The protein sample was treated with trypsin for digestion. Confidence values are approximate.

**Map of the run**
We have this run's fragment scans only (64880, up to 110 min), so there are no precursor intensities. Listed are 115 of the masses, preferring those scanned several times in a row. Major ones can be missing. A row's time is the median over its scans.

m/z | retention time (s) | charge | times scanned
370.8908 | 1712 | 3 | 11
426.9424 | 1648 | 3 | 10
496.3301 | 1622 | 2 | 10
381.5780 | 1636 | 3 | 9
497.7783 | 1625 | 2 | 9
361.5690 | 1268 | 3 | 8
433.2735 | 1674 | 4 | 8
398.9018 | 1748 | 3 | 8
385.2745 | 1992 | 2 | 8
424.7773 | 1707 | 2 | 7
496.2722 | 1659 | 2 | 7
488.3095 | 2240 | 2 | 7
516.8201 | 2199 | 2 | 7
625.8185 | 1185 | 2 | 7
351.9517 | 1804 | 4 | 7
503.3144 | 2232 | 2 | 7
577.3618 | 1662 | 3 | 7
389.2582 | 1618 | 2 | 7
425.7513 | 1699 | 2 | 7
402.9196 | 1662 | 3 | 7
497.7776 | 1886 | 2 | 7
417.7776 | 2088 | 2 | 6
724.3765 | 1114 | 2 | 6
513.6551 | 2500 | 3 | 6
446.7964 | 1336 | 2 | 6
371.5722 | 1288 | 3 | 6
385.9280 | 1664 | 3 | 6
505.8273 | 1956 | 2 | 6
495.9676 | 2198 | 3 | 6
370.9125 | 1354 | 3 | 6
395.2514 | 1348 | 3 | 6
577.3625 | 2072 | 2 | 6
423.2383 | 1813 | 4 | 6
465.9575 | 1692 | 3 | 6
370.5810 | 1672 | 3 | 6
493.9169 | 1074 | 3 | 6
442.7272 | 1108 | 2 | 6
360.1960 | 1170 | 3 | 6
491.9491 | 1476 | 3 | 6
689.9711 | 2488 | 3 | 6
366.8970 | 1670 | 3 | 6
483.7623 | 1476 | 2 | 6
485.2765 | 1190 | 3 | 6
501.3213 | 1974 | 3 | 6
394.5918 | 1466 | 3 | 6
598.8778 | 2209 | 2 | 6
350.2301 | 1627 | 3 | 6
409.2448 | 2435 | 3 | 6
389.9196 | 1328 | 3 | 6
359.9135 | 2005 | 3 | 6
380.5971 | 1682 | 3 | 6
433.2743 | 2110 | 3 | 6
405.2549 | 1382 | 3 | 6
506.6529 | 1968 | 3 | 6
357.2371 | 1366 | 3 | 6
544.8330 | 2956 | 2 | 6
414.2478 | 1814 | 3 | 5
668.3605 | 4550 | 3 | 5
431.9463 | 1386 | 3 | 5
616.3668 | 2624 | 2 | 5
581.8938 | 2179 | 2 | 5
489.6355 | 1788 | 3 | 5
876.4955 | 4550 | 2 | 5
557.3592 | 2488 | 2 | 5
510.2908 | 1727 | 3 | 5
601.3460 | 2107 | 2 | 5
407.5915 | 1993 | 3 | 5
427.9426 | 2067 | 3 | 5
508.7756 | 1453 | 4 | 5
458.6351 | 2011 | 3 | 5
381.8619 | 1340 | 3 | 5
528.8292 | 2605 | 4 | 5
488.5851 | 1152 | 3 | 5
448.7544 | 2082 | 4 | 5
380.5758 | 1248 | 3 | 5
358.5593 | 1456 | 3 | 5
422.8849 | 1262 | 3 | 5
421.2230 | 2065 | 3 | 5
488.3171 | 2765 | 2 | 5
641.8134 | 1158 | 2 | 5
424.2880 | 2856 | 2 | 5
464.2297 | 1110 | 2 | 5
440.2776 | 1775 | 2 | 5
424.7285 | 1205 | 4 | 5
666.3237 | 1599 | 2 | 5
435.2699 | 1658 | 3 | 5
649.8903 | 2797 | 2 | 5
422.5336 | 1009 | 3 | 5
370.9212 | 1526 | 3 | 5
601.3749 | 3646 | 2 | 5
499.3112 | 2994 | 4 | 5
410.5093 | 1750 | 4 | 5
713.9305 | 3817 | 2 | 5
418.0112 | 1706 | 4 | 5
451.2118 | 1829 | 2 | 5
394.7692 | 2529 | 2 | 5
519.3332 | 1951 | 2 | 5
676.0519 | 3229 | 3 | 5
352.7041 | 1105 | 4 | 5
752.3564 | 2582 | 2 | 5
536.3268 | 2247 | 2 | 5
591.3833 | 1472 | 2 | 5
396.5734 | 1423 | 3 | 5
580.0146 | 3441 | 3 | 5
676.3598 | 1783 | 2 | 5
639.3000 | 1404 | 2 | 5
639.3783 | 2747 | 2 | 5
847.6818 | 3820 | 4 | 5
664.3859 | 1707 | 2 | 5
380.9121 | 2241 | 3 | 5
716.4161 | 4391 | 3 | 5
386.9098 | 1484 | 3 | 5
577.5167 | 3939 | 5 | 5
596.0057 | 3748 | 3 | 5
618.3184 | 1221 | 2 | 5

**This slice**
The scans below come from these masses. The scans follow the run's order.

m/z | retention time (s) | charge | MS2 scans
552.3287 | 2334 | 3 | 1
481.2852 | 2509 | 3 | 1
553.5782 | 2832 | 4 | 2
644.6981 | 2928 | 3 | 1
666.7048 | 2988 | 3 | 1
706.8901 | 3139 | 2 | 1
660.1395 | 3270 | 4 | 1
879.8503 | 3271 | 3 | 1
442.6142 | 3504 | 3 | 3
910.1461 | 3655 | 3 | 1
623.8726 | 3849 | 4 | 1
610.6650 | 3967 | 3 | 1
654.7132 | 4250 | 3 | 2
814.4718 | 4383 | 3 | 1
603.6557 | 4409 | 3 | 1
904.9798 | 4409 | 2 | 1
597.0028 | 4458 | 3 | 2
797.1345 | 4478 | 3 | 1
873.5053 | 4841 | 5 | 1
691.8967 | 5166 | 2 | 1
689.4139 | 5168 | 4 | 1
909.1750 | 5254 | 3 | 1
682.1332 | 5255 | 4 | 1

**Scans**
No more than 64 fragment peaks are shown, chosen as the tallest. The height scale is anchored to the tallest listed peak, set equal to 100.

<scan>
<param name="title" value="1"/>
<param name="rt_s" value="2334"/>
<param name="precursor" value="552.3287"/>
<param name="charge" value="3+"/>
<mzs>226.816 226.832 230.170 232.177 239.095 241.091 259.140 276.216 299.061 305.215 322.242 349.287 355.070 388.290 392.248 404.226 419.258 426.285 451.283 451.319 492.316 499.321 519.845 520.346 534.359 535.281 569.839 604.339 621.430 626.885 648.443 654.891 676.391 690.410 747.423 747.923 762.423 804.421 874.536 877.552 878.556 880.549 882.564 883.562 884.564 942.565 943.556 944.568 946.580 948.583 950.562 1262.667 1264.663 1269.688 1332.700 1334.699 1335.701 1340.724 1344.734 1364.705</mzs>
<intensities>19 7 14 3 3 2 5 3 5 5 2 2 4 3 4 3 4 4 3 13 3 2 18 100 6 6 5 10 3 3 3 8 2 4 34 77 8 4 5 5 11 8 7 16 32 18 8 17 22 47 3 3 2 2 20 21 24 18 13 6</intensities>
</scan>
Top candidate: (+304.21)-NK(+304.21)AESLGATR 90%
What each peak is: {"y6": 604.339, "b7(2+)": 654.891, "b5(2+)": 569.839, "whole tag": 305.215, "y2-NH3": 259.140, "b2(2+)": 426.285, "b1": 419.258, "b8(2+)": 690.410, "y8": 804.421, "y4": 404.226}

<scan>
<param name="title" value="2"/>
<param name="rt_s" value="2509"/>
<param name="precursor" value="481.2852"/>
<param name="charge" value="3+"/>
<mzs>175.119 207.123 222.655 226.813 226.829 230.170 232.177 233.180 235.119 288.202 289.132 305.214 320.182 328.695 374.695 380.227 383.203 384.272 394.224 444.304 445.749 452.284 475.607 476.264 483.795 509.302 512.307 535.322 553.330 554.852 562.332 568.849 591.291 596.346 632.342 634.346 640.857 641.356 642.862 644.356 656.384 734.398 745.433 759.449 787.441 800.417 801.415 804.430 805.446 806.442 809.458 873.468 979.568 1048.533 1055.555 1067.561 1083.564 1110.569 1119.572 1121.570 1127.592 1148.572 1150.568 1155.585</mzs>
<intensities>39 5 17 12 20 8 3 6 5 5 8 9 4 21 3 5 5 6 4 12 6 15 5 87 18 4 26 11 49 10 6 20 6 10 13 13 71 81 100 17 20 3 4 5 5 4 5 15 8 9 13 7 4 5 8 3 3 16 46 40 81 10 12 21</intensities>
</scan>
Top candidate: (+304.21)-NK(+304.21)DGLMR 98%
What each peak is: {"y4": 476.264, "y1": 175.119, "b4(2+)": 512.307, "b5(2+)": 568.849, "b3(2+)": 483.795, "whole tag": 305.214, "y2-NH3": 289.132, "y5": 591.291, "p-NH3(3+)": 475.607}

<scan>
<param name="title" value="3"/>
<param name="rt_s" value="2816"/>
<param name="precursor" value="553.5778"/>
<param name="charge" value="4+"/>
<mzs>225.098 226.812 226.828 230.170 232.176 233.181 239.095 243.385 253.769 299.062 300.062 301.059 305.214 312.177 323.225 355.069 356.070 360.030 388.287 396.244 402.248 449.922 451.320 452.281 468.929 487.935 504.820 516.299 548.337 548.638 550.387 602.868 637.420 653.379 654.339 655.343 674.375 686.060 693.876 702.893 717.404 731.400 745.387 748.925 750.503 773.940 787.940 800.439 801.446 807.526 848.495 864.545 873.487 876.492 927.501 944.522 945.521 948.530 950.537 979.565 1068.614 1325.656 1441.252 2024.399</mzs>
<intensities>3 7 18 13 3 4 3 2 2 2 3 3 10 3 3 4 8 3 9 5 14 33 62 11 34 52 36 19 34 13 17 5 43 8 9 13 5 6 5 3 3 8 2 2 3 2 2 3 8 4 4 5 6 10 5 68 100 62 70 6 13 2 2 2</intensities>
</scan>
Top candidate: (+304.21)-K(+304.21)VGDSHN(+0.98)GGISVK(+304.21) 99%
What each peak is: {"y1": 451.320, "b9(3+)": 487.935, "y3": 637.420, "b4(2+)": 504.820, "b5(2+)": 548.337, "b8(3+)": 468.929, "b7(3+)": 449.922, "y2": 550.387, "whole tag": 305.214, "b9(2+)": 731.400, "y7": 979.565, "b7(2+)": 674.375, "y6": 864.545, "y5": 807.526, "b8(2+)": 702.893, "y4": 750.503, "b10(2+)": 787.940}

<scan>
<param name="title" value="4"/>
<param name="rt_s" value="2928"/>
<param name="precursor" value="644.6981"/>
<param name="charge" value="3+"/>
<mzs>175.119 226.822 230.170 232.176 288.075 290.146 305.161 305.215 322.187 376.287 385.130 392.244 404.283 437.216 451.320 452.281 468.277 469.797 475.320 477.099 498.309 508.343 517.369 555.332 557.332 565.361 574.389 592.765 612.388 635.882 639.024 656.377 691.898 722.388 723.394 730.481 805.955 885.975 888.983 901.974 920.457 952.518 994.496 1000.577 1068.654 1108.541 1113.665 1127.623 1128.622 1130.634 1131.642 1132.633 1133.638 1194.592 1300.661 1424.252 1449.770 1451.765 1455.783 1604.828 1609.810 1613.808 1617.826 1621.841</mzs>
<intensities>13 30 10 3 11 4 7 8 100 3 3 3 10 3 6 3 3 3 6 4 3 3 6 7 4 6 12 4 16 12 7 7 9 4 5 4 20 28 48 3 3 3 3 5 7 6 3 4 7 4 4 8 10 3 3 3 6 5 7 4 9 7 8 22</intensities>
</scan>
Top candidate: (+304.21)-SK(+304.21)NGNTTAIDFR 99%
What each peak is: {"y2": 322.187, "b10(2+)": 805.955, "y1": 175.119, "b8(2+)": 691.898, "whole tag": 305.215, "p-NH3(3+)": 639.024, "b7(2+)": 656.377, "y2-NH3": 305.161, "b5(2+)": 555.332, "y10": 1108.541, "y6": 722.388, "b3(2+)": 469.797, "y9": 994.496, "b4(2+)": 498.309, "y3": 437.216, "y8-NH3": 920.457, "b1": 392.244}

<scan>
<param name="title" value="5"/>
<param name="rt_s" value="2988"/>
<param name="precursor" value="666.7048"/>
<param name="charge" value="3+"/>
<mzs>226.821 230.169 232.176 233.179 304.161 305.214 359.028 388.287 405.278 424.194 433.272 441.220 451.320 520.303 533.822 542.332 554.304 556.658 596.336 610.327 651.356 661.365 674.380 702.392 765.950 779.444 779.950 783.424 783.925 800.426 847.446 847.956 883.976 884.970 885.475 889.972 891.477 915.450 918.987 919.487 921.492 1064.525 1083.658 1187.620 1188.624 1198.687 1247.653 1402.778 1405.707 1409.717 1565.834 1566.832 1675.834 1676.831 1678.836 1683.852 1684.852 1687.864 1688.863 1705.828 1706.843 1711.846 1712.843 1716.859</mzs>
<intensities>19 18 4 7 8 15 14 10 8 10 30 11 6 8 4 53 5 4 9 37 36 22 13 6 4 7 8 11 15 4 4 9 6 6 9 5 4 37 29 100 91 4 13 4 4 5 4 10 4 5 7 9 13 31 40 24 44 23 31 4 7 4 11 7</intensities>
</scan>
Top candidate: (+304.21)-QYGFDK(+304.21)PLHER 99%
What each peak is: {"y6(2+)": 542.332, "b5": 915.450, "y5": 651.356, "b1": 433.272, "whole tag": 305.214, "y10(2+) M+1": 783.925, "y6": 1083.658, "b6(2+)": 674.380, "y10(2+)": 783.424, "y3": 441.220, "y3-NH3": 424.194, "y9": 1402.778, "y10 M+1": 1566.832, "b2": 596.336, "y2": 304.161, "b8(2+) M+1": 779.950, "a1": 405.278, "b8(2+)": 779.444, "y10": 1565.834, "y7": 1198.687, "y4": 554.304, "b4": 800.426, "y6-NH3(2+)": 533.822}

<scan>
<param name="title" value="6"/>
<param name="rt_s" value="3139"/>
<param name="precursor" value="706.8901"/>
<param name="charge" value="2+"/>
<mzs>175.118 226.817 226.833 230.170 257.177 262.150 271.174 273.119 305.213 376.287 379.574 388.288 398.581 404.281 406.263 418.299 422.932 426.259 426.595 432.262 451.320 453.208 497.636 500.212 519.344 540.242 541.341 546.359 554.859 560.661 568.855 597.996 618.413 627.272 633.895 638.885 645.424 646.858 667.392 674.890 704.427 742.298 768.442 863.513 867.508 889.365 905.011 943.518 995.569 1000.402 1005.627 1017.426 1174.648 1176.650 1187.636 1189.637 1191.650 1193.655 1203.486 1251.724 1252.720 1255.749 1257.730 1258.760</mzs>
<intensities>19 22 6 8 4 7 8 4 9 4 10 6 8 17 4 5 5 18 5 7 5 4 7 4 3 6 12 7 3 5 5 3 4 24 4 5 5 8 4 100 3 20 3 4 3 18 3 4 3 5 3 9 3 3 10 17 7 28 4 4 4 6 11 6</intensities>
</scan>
Top candidate: (+304.21)-TLVSSAM(+15.99)IDR 90%
What each peak is: {"p-CH4SO(2+)": 674.890, "y1": 175.118, "whole tag": 305.213, "b1": 406.263, "y2-NH3": 273.119, "b6": 863.513, "b3": 618.413, "y9-CH4SO": 943.518, "b2": 519.344}
Further peaks fit a co-eluting peptide: (+304.21)-VHYK(+304.21)GTLTNGEQFDSSYDR, charge 4, m/z 707.11; its peaks: y3 453.208, y4 540.242, b2 541.341, y5 627.272, y6 742.298, y7 889.365, y8 1017.426, y10 1203.486

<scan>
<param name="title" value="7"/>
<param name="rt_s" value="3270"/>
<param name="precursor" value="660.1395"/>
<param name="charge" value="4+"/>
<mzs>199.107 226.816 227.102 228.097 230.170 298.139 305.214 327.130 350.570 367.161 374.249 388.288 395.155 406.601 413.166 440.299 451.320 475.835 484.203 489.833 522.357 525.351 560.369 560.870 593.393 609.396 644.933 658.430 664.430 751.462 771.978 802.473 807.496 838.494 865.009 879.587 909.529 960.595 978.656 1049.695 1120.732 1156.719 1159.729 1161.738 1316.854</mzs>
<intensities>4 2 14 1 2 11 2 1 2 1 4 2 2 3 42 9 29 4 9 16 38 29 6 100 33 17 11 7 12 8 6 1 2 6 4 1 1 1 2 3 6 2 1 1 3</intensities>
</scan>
Top candidate: (+304.21)-K(+304.21)AAVAAPVPEADASSAAAK(+304.21) 99%
What each peak is: {"b6(2+)": 560.870, "internal PEAD": 413.166, "y2": 522.357, "y3": 593.393, "y1": 451.320, "b5(2+)": 525.351, "b7(2+)": 609.396, "b4(2+)": 489.833, "internal PE": 227.102, "y4": 664.430, "internal PEA": 298.139, "internal PEADA": 484.203, "b3(2+)": 440.299, "y5": 751.462, "b10(2+)": 771.978, "b6": 1120.732, "y6": 838.494, "b12(2+)": 865.009, "internal PE-CO": 199.107, "b8": 1316.854, "b5": 1049.695, "whole tag": 305.214, "b11(2+)": 807.496, "b4": 978.656, "y7": 909.529, "b3": 879.587}

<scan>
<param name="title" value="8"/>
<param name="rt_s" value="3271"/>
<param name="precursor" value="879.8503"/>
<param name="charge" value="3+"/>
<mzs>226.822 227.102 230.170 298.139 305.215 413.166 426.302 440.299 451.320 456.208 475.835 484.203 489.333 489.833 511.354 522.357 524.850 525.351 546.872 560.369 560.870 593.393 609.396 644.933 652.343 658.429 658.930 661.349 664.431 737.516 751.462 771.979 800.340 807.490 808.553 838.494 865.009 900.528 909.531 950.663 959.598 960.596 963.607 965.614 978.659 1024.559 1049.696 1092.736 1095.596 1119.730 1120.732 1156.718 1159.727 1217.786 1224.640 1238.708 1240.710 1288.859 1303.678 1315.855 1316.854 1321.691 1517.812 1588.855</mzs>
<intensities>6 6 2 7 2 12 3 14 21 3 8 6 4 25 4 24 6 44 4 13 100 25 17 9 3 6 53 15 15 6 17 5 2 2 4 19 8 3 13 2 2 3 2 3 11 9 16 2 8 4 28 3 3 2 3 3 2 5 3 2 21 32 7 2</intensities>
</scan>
Same neutral mass as scan 7, at another charge and at about the same time. Recurring here: scan 7's b12(2+), y1, y2, y3, y4, y5, y6 and y7.
Top candidate: (+304.21)-K(+304.21)AAVAAPVPEADASSAAAK(+304.21) 99%
What each peak is: {"b6(2+)": 560.870, "b8(2+)": 658.930, "b5(2+)": 525.351, "y11": 1321.691, "b6": 1120.732, "y3": 593.393, "b4(2+)": 489.833, "y2": 522.357, "y1": 451.320, "b8": 1316.854, "y6": 838.494, "y5": 751.462, "b7(2+)": 609.396, "b5": 1049.696, "y4": 664.431, "y11(2+)": 661.349, "b3(2+)": 440.299, "y7": 909.531, "internal PEAD": 413.166, "b4": 978.659, "y8": 1024.559, "b12(2+)": 865.009, "y9": 1095.596, "y13": 1517.812, "internal PEA": 298.139, "internal PE": 227.102, "b1": 737.516, "internal PEADA": 484.203, "a8": 1288.859, "b10(2+)": 771.979, "b2": 808.553, "y10": 1224.640, "y11-H2O": 1303.678, "y11-H2O(2+)": 652.343, "b13(2+)": 900.528, "a4": 950.663, "b7": 1217.786, "b11(2+)": 807.490, "a6": 1092.736, "whole tag": 305.215, "y14": 1588.855}

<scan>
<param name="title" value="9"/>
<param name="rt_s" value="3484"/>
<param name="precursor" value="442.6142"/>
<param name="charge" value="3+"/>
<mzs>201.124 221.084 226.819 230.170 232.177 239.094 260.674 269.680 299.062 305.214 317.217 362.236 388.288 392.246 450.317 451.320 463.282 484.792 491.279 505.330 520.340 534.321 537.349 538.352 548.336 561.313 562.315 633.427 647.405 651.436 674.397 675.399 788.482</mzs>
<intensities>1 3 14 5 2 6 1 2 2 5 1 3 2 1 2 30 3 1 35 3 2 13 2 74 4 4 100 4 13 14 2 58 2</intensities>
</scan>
Top candidate: (+304.21)-GEALLSK(+304.21) 98%
What each peak is: {"b3": 562.315, "y2": 538.352, "b4": 675.399, "b2": 491.279, "y1": 451.320, "y3": 651.436, "a3": 534.321, "a4": 647.405, "whole tag": 305.214, "y3-H2O": 633.427, "b1": 362.236, "a2": 463.282, "y2-H2O": 520.340, "y2(2+)": 269.680, "b5": 788.482, "internal LS": 201.124, "y2-H2O(2+)": 260.674, "y3-H2O(2+)": 317.217}

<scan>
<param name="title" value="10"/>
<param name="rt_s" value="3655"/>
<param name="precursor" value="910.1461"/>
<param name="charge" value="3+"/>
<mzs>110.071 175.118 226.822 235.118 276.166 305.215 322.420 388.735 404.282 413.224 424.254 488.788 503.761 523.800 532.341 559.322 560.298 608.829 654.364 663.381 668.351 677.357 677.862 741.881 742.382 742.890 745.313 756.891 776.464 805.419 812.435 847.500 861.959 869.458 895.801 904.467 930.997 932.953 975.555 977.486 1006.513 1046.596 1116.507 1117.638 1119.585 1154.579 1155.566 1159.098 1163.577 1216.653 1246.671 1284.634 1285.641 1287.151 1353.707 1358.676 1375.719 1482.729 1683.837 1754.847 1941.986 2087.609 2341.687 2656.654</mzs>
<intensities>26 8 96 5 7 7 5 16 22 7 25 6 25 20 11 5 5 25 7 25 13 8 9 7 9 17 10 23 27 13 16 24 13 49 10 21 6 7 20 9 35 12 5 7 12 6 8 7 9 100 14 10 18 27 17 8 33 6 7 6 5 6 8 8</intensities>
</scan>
Top candidate: (+304.21)-VQMLAQAAEEHPLHGGTGIAHTR 99%
What each peak is: {"y12": 1216.653, "y9": 869.458, "y10": 1006.513, "b10": 1375.719, "b4": 776.464, "imm(H)": 110.071, "b3": 663.381, "y12(2+)": 608.829, "y10(2+)": 503.761, "b5": 847.500, "b11(2+)": 756.891, "b1": 404.282, "p-NH3(3+)": 904.467, "b6": 975.555, "y13": 1353.707, "y8": 812.435, "b9": 1246.671, "b12(2+)": 805.419, "b13(2+)": 861.959, "y13-H2O(2+)": 668.351, "y11": 1119.585, "b7": 1046.596, "b2": 532.341, "y13(2+) M+1": 677.862, "y14(2+) M+1": 742.382, "b10-NH3": 1358.676, "y1": 175.118, "y13(2+)": 677.357, "y2": 276.166, "y6": 654.364, "whole tag": 305.215, "b8": 1117.638, "y14(2+)": 741.881, "y18-NH3(2+)": 932.953, "y3": 413.224, "internal HP": 235.118, "y11(2+)": 560.298}

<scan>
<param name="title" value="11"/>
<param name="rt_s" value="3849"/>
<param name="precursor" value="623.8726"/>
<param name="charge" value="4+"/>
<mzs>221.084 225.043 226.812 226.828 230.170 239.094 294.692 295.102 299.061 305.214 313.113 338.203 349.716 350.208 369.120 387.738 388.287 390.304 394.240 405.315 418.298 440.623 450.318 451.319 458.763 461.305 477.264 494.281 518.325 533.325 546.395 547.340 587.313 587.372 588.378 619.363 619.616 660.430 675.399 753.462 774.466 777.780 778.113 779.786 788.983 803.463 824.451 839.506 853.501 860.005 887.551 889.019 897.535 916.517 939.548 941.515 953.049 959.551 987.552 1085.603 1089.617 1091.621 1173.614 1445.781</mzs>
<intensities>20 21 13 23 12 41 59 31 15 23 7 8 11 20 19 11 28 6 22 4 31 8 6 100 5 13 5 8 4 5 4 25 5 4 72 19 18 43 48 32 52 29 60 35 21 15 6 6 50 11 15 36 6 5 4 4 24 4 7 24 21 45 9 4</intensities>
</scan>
Top candidate: (+304.21)-IEQVIK(+304.21)GEAEAQHK(+304.21) 99%
What each peak is: {"y1": 451.319, "y2": 588.378, "y2(2+)": 294.692, "b4": 774.466, "b10(2+)": 853.501, "b3": 675.399, "b6(2+)": 660.430, "b11(2+)": 889.019, "b8(2+)": 753.462, "b1": 418.298, "b2": 547.340, "b12(2+)": 953.049, "whole tag": 305.214, "y4(2+)": 394.240, "b9(2+)": 788.983, "y3-NH3(2+)": 350.208, "p-H2O(4+)": 619.363, "p-NH3(4+)": 619.616, "b5": 887.551, "y9(2+)": 803.463, "y10(2+)": 860.005, "y8": 1173.614, "y6(2+)": 494.281, "y6": 987.552, "a1": 390.304, "y5": 916.517, "y5(2+)": 458.763, "y8(2+)": 587.313, "internal IK(+304.21)": 546.395}

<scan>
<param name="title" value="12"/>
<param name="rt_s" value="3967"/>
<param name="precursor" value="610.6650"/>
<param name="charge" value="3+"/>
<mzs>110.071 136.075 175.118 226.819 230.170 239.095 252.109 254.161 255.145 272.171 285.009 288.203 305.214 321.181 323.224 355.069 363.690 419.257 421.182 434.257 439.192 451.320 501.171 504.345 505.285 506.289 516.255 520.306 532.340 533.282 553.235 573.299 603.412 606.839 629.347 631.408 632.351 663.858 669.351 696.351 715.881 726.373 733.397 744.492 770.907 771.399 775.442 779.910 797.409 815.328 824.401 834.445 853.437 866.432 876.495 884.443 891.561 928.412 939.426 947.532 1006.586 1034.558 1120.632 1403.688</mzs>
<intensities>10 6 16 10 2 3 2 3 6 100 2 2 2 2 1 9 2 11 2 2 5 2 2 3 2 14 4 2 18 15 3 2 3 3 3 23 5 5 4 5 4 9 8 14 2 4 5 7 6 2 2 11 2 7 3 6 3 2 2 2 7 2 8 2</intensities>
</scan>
Top candidate: (+304.21)-NLVIFDNHSVDPR 99%
What each peak is: {"y2": 272.171, "b3": 631.408, "b2": 532.340, "y1": 175.118, "b4": 744.492, "b1": 419.257, "imm(H)": 110.071, "b7": 1120.632, "b6": 1006.586, "b11(2+)": 779.910, "y2-NH3": 255.145, "internal HSVD": 439.192, "b9-H2O(2+)": 663.858, "b11-NH3(2+)": 771.399, "b8(2+)": 629.347, "a2": 504.345, "y2-H2O": 254.161, "b5": 891.561, "a3": 603.412, "b11-H2O(2+)": 770.907, "y5": 573.299, "whole tag": 305.214, "y7": 824.401, "internal NH": 252.109, "y8": 939.426}
Further peaks fit a co-eluting peptide: (+304.21)-NSYGASLTTVPNFR, charge 3, m/z 610.99; its peaks: b2 506.289, y4 533.282, y5 632.351, b3 669.351, b4 726.373, y6 733.397, b5 797.409, y7 834.445, b6 884.443, y8 947.532, y9 1034.558

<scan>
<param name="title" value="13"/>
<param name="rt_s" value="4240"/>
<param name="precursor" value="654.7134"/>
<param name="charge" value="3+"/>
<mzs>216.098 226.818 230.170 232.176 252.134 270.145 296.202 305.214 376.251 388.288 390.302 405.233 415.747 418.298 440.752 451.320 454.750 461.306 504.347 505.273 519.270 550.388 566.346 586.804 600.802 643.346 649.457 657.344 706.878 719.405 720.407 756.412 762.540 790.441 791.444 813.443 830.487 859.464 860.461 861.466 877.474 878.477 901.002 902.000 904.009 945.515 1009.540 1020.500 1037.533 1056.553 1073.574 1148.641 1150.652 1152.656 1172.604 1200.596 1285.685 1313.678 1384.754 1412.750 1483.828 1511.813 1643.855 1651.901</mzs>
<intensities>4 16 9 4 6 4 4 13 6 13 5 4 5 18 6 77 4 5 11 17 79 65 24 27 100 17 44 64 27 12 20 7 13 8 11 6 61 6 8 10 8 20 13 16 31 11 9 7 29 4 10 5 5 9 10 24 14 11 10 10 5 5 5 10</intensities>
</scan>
Top candidate: (+304.21)-RDGGFAEYIVVK(+304.21) 99%
What each peak is: {"b8(2+)": 600.802, "b7(2+)": 519.270, "y1": 451.320, "y2": 550.388, "b9(2+)": 657.344, "y3": 649.457, "b7": 1037.533, "b10(2+)": 706.878, "b8": 1200.596, "a9": 1285.685, "whole tag": 305.214, "y4": 762.540, "b9": 1313.678, "a8": 1172.604, "a10": 1384.754, "b10": 1412.750, "a7": 1009.540, "b11(2+)": 756.412, "b7-NH3": 1020.500, "b11": 1511.813, "a11": 1483.828, "b6(2+)": 454.750}

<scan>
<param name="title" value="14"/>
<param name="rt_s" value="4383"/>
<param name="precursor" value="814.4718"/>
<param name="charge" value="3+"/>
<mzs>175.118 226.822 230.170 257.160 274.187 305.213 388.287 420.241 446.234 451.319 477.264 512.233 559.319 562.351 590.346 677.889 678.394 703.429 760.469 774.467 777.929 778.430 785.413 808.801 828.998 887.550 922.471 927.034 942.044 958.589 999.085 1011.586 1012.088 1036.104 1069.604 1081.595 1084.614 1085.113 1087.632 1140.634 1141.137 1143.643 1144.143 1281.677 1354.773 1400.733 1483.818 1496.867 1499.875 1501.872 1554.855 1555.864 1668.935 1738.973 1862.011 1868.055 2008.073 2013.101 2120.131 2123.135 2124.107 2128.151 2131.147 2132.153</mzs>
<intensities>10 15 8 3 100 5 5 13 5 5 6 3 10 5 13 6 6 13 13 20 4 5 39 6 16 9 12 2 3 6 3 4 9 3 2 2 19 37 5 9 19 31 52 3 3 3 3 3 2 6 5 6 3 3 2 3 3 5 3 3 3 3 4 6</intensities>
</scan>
Top candidate: (+304.21)-DGLLAIAEK(+304.21)HPEIGDVR 99%
What each peak is: {"y2": 274.187, "y7": 785.413, "b15(2+) M+1": 1085.113, "b5": 774.467, "b15(2+)": 1084.614, "b10(2+)": 828.998, "b1": 420.241, "b9(2+)": 760.469, "b3": 590.346, "b4": 703.429, "y8": 922.471, "y5": 559.319, "y1": 175.118, "b6": 887.550, "y16(2+) M+1": 1012.088, "y9(2+) M+1": 678.394, "b7": 958.589, "p-NH3(3+)": 808.801, "b2": 477.264, "y9(2+)": 677.889, "y11 M+1": 1555.864, "b8": 1087.632, "whole tag": 305.213, "y11(2+) M+1": 778.430, "y11": 1554.855, "a3": 562.351, "y4": 446.234, "y16(2+)": 1011.586, "y11(2+)": 777.929, "y10": 1483.818, "b12(2+)": 942.044, "y13": 1738.973, "y2-NH3": 257.160, "y9": 1354.773, "internal PEIGD": 512.233}

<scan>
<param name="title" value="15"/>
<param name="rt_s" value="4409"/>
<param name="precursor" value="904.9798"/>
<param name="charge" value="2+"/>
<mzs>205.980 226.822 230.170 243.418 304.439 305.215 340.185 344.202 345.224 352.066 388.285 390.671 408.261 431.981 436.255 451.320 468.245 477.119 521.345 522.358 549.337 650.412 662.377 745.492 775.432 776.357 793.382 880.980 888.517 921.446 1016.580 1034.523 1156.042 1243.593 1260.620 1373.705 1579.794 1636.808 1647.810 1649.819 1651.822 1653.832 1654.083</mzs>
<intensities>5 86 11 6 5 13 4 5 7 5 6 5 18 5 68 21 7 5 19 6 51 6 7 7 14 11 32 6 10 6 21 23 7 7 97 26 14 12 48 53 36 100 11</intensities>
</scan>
Top candidate: (+304.21)-MLPELQPYTQER 90%
What each peak is: {"y10": 1260.620, "b1": 436.255, "b2": 549.337, "y6": 793.382, "y11": 1373.705, "y8": 1034.523, "b6": 1016.580, "a2": 521.345, "a1": 408.261, "b4": 775.432, "whole tag": 305.215, "y6-NH3": 776.357, "b5": 888.517, "y10-NH3": 1243.593, "internal PELQ": 468.245, "y7": 921.446, "internal LPE": 340.185}

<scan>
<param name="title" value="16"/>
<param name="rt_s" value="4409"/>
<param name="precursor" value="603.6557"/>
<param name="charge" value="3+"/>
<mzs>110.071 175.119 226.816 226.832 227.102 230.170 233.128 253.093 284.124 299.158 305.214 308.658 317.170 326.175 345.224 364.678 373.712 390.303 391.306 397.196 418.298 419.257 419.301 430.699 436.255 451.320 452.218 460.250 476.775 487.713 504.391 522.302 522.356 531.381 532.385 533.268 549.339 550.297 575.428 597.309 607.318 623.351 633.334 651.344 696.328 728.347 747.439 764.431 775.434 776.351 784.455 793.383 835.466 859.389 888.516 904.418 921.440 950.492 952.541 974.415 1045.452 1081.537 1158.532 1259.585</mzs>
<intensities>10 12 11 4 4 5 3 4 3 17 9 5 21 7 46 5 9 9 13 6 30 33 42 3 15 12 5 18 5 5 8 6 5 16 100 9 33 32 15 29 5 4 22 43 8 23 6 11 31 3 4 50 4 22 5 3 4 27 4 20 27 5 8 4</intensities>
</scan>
The same neutral mass as scan 15, in a different charge state and at about the same time. Recurring here: that scan's b1, b2, b4, b5, y6 and y7.
Top candidate: (+304.21)-MLPELQPYTQER 99%
What each peak is: {"y6": 793.383, "b2": 549.339, "b4": 775.434, "b1": 436.255, "y1": 175.119, "whole tag": 305.214, "y4": 533.268, "y5": 696.328, "a4": 747.439, "y6(2+)": 397.196, "y7-H2O(2+)": 452.218, "b5": 888.516, "y7": 921.440, "y6-NH3": 776.351, "y7-NH3": 904.418}
Further peaks fit a co-eluting peptide: (+304.21)-NMTLADMMHDGLR, charge 3, m/z 603.63; its peaks: y3 345.224, y4 460.250, b2 550.297, y5 597.309, b3 651.344, y6 728.347, b4 764.431, b5 835.466, y7 859.389, b6 950.492, y8 974.415, y9 1045.452, b7 1081.537, y10 1158.532, y11 1259.585

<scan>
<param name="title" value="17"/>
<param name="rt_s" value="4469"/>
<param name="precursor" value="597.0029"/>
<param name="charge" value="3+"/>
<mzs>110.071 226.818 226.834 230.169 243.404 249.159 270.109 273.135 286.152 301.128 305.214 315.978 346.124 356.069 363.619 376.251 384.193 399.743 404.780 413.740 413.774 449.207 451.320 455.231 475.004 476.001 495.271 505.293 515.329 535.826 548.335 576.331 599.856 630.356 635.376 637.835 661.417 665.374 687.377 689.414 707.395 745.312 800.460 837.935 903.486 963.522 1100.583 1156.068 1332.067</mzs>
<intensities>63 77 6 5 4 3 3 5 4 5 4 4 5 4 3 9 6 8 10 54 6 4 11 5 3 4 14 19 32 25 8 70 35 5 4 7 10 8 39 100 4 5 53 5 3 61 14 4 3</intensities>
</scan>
Top candidate: (+304.21)-AEAIHYIGDLVQR 99%
What each peak is: {"b4": 689.414, "b3": 576.331, "imm(H)": 110.071, "y8": 963.522, "b5(2+)": 413.740, "y7": 800.460, "y6": 687.377, "y4": 515.329, "b2": 505.293, "y9": 1100.583, "b6(2+)": 495.271, "a4": 661.417, "b1": 376.251, "a3": 548.335, "b9(2+)": 637.835, "internal HY-CO": 273.135, "y5": 630.356, "internal HY": 301.128, "y2-NH3": 286.152, "whole tag": 305.214}

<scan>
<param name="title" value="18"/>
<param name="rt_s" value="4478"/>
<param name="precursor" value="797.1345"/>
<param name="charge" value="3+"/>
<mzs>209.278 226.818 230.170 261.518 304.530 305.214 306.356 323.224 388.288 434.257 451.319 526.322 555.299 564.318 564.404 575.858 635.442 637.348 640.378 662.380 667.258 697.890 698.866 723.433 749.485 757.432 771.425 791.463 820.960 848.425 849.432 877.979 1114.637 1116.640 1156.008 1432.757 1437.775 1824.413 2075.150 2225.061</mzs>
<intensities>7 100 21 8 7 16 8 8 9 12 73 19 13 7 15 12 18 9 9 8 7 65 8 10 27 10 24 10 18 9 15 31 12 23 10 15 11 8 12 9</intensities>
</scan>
Top candidate: (+304.21)-EK(+304.21)GQVEDFVNAIK(+304.21) 99%
What each peak is: {"y1": 451.319, "b7(2+)": 697.890, "b10(2+)": 877.979, "y4": 749.485, "b8(2+)": 771.425, "b4(2+)": 526.322, "y3": 635.442, "b9(2+)": 820.960, "whole tag": 305.214, "y2": 564.404, "b5(2+)": 575.858, "b1": 434.257, "p-NH3(3+)": 791.463, "b6(2+)": 640.378}

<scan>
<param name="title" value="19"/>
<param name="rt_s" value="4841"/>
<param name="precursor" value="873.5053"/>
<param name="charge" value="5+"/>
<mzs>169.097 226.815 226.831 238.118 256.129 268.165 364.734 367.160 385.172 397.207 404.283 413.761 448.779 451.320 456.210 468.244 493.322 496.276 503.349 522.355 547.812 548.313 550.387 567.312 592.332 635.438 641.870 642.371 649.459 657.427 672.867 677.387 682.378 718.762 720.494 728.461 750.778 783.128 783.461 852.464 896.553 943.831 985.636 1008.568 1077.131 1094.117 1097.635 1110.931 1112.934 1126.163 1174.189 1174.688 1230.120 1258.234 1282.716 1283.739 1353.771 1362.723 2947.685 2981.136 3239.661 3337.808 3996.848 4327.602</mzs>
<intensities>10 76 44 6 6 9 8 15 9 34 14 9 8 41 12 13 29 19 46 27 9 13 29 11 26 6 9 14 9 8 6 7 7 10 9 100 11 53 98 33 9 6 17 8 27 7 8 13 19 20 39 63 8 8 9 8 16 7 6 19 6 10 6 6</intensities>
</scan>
Top candidate: (+304.21)-VVPGAPASEAVAPVAEVPAPPPPK(+304.21)PEPSMPPAAVVK(+304.21) 90%
What each peak is: {"b5": 728.461, "y17(3+) M+1": 783.461, "y17(2+) M+1": 1174.688, "y17(3+)": 783.128, "b2": 503.349, "y1": 451.320, "y17(2+)": 1174.189, "internal PVAE": 397.207, "y7(2+)": 493.322, "y2": 550.387, "y15(2+)": 1077.131, "internal PVAEV": 496.276, "y7": 985.636, "b12": 1353.771, "b1": 404.283, "y10-NH3(2+)": 642.371, "internal PASEA": 456.210, "y16(3+)": 750.778, "internal AP": 169.097, "internal VAP": 268.165, "internal PASE": 385.172, "b7": 896.553, "y4": 720.494, "y3": 649.459, "b4": 657.427, "y10-NH3": 1283.739, "y19(2+)": 1258.234, "internal PAS-H2O": 238.118, "internal PAS": 256.129}

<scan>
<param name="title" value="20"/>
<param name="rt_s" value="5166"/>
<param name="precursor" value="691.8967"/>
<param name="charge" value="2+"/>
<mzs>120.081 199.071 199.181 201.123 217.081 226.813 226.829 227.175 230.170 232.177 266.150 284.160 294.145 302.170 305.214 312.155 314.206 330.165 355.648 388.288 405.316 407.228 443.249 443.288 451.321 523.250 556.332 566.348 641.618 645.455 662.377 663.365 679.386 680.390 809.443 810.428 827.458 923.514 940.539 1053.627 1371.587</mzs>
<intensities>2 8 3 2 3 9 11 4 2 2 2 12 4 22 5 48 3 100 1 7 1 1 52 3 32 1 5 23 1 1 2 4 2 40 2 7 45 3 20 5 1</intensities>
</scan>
Top candidate: (+42.01)-SSLLLFNDK(+304.21) 99%
What each peak is: {"b3": 330.165, "b4": 443.249, "b3-H2O": 312.155, "y4": 827.458, "y3": 680.390, "y1": 451.321, "y2": 566.348, "a3": 302.170, "y5": 940.539, "b2-H2O": 199.071, "y4-NH3": 810.428, "whole tag": 305.214, "y6": 1053.627, "b5": 556.332, "y3-NH3": 663.365, "internal LL": 227.175, "b2": 217.081, "internal LL-CO": 199.181, "y5-NH3": 923.514, "internal SLL": 314.206, "y3-H2O": 662.377, "internal SL": 201.123, "imm(F)": 120.081, "y4-H2O": 809.443}

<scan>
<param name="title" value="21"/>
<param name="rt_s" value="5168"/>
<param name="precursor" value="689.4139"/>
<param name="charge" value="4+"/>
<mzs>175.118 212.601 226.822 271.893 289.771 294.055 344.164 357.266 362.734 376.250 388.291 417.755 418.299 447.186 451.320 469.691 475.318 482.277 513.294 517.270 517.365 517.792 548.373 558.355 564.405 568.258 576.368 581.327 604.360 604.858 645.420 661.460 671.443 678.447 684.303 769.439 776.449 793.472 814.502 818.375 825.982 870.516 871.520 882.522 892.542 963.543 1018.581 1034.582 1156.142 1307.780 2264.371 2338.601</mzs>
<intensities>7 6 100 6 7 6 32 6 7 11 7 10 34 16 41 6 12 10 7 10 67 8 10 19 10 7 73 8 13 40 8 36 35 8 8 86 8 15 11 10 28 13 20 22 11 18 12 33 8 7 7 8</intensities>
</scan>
Top candidate: (+304.21)-ALN(+0.98)DK(+304.21)GITDILVVDNLK(+304.21) 98%
What each peak is: {"b9(2+)": 769.439, "a3": 576.368, "y1": 451.320, "b6(2+)": 604.858, "b10(2+)": 825.982, "b11(2+)": 882.522, "y4": 793.472, "b3": 604.360, "b1": 376.250, "y5": 892.542, "y2": 564.405, "y4-NH3": 776.449, "y3": 678.447}

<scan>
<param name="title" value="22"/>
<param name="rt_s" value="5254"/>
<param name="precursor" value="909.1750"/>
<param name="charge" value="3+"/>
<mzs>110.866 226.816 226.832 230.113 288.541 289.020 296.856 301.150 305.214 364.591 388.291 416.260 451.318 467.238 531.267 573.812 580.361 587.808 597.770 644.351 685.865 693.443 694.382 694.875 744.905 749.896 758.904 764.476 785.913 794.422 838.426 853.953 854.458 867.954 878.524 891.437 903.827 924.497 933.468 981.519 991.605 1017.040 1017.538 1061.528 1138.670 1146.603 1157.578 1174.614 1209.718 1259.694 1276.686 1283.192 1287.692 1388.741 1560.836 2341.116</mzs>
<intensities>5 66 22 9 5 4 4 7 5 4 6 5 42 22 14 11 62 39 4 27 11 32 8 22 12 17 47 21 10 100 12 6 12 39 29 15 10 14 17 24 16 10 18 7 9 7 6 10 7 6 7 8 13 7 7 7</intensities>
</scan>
Top candidate: (+304.21)-DRNQDQLITQAFLNAIEK(+304.21) 99%
What each peak is: {"b11(2+)": 794.422, "y2": 580.361, "b10(2+)": 758.904, "y1": 451.318, "b7(2+)": 587.808, "b12(2+)": 867.954, "y3": 693.443, "y5": 878.524, "b8(2+)": 644.351, "b14(2+)": 981.519, "b9(2+)": 694.875, "b5(2+)": 467.238, "y4": 764.476, "b15(2+) M+1": 1017.538, "b5": 933.468, "b10-H2O(2+)": 749.896, "y6": 991.605, "b6(2+)": 531.267, "b13(2+)": 924.497, "b8": 1287.692, "b9-H2O(2+)": 685.865, "b15(2+)": 1017.040, "b11-NH3(2+)": 785.913, "b7": 1174.614, "y7": 1138.670, "internal TQ": 230.113, "b6": 1061.528, "b9": 1388.741, "y8": 1209.718, "internal TQA": 301.150, "a8": 1259.694, "b7-NH3": 1157.578, "whole tag": 305.214}

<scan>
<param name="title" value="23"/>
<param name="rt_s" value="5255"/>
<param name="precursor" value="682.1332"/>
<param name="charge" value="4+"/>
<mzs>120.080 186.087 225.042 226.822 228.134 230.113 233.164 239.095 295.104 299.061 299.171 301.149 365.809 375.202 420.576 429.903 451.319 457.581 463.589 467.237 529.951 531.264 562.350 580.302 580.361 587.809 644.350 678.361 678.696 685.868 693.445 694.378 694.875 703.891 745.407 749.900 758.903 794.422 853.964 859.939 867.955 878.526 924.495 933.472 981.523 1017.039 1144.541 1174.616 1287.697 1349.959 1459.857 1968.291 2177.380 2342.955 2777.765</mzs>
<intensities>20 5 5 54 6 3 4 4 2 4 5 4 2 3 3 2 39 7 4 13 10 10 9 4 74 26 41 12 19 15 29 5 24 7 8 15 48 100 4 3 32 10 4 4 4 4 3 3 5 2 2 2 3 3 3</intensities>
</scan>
The same neutral mass as scan 22, at another charge and at about the same time. Shared peaks include that scan's b12(2+), b13(2+), b14(2+), b15(2+), y1, y2, y3 and y5.
Top candidate: (+304.21)-DRNQDQLITQAFLNAIEK(+304.21) 99%
What each peak is: {"b11(2+)": 794.422, "y2": 580.361, "b10(2+)": 758.903, "b8(2+)": 644.350, "y1": 451.319, "b12(2+)": 867.955, "y3": 693.445, "b7(2+)": 587.809, "b9(2+)": 694.875, "imm(F)": 120.080, "b9-H2O(2+)": 685.868, "b10-H2O(2+)": 749.900, "b5(2+)": 467.237, "b6(2+)": 531.264, "y5": 878.526, "y2-H2O": 562.350, "internal LN": 228.134, "internal NA": 186.087, "internal LNA": 299.171, "b8": 1287.697, "b13(2+)": 924.495, "b15(2+)": 1017.039, "b5": 933.472, "internal TQA": 301.149, "b14(2+)": 981.523, "b7": 1174.616, "internal FLN": 375.202, "internal TQ": 230.113}

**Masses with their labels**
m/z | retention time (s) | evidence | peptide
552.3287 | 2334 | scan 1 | (+304.21)-NK(+304.21)AESLGATR
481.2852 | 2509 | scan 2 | (+304.21)-NK(+304.21)DGLMR
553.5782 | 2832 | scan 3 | (+304.21)-K(+304.21)VGDSHN(+0.98)GGISVK(+304.21)
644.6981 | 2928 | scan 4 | (+304.21)-SK(+304.21)NGNTTAIDFR
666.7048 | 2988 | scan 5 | (+304.21)-QYGFDK(+304.21)PLHER
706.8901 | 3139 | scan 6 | (+304.21)-TLVSSAM(+15.99)IDR
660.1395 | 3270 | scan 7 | (+304.21)-K(+304.21)AAVAAPVPEADASSAAAK(+304.21)
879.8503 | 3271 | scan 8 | (+304.21)-K(+304.21)AAVAAPVPEADASSAAAK(+304.21)
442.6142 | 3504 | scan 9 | (+304.21)-GEALLSK(+304.21)
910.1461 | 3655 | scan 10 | (+304.21)-VQMLAQAAEEHPLHGGTGIAHTR
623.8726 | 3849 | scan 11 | (+304.21)-IEQVIK(+304.21)GEAEAQHK(+304.21)
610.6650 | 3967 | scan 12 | (+304.21)-NLVIFDNHSVDPR
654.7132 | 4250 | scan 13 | (+304.21)-RDGGFAEYIVVK(+304.21)
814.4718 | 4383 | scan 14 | (+304.21)-DGLLAIAEK(+304.21)HPEIGDVR
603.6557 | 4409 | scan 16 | (+304.21)-MLPELQPYTQER
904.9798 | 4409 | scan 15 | (+304.21)-MLPELQPYTQER
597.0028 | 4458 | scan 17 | (+304.21)-AEAIHYIGDLVQR
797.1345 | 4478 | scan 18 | (+304.21)-EK(+304.21)GQVEDFVNAIK(+304.21)
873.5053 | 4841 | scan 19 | (+304.21)-VVPGAPASEAVAPVAEVPAPPPPK(+304.21)PEPSMPPAAVVK(+304.21)
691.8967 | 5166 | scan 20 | (+42.01)-SSLLLFNDK(+304.21)
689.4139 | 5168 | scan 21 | (+304.21)-ALN(+0.98)DK(+304.21)GITDILVVDNLK(+304.21)
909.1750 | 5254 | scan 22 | (+304.21)-DRNQDQLITQAFLNAIEK(+304.21)
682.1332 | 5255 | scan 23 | (+304.21)-DRNQDQLITQAFLNAIEK(+304.21)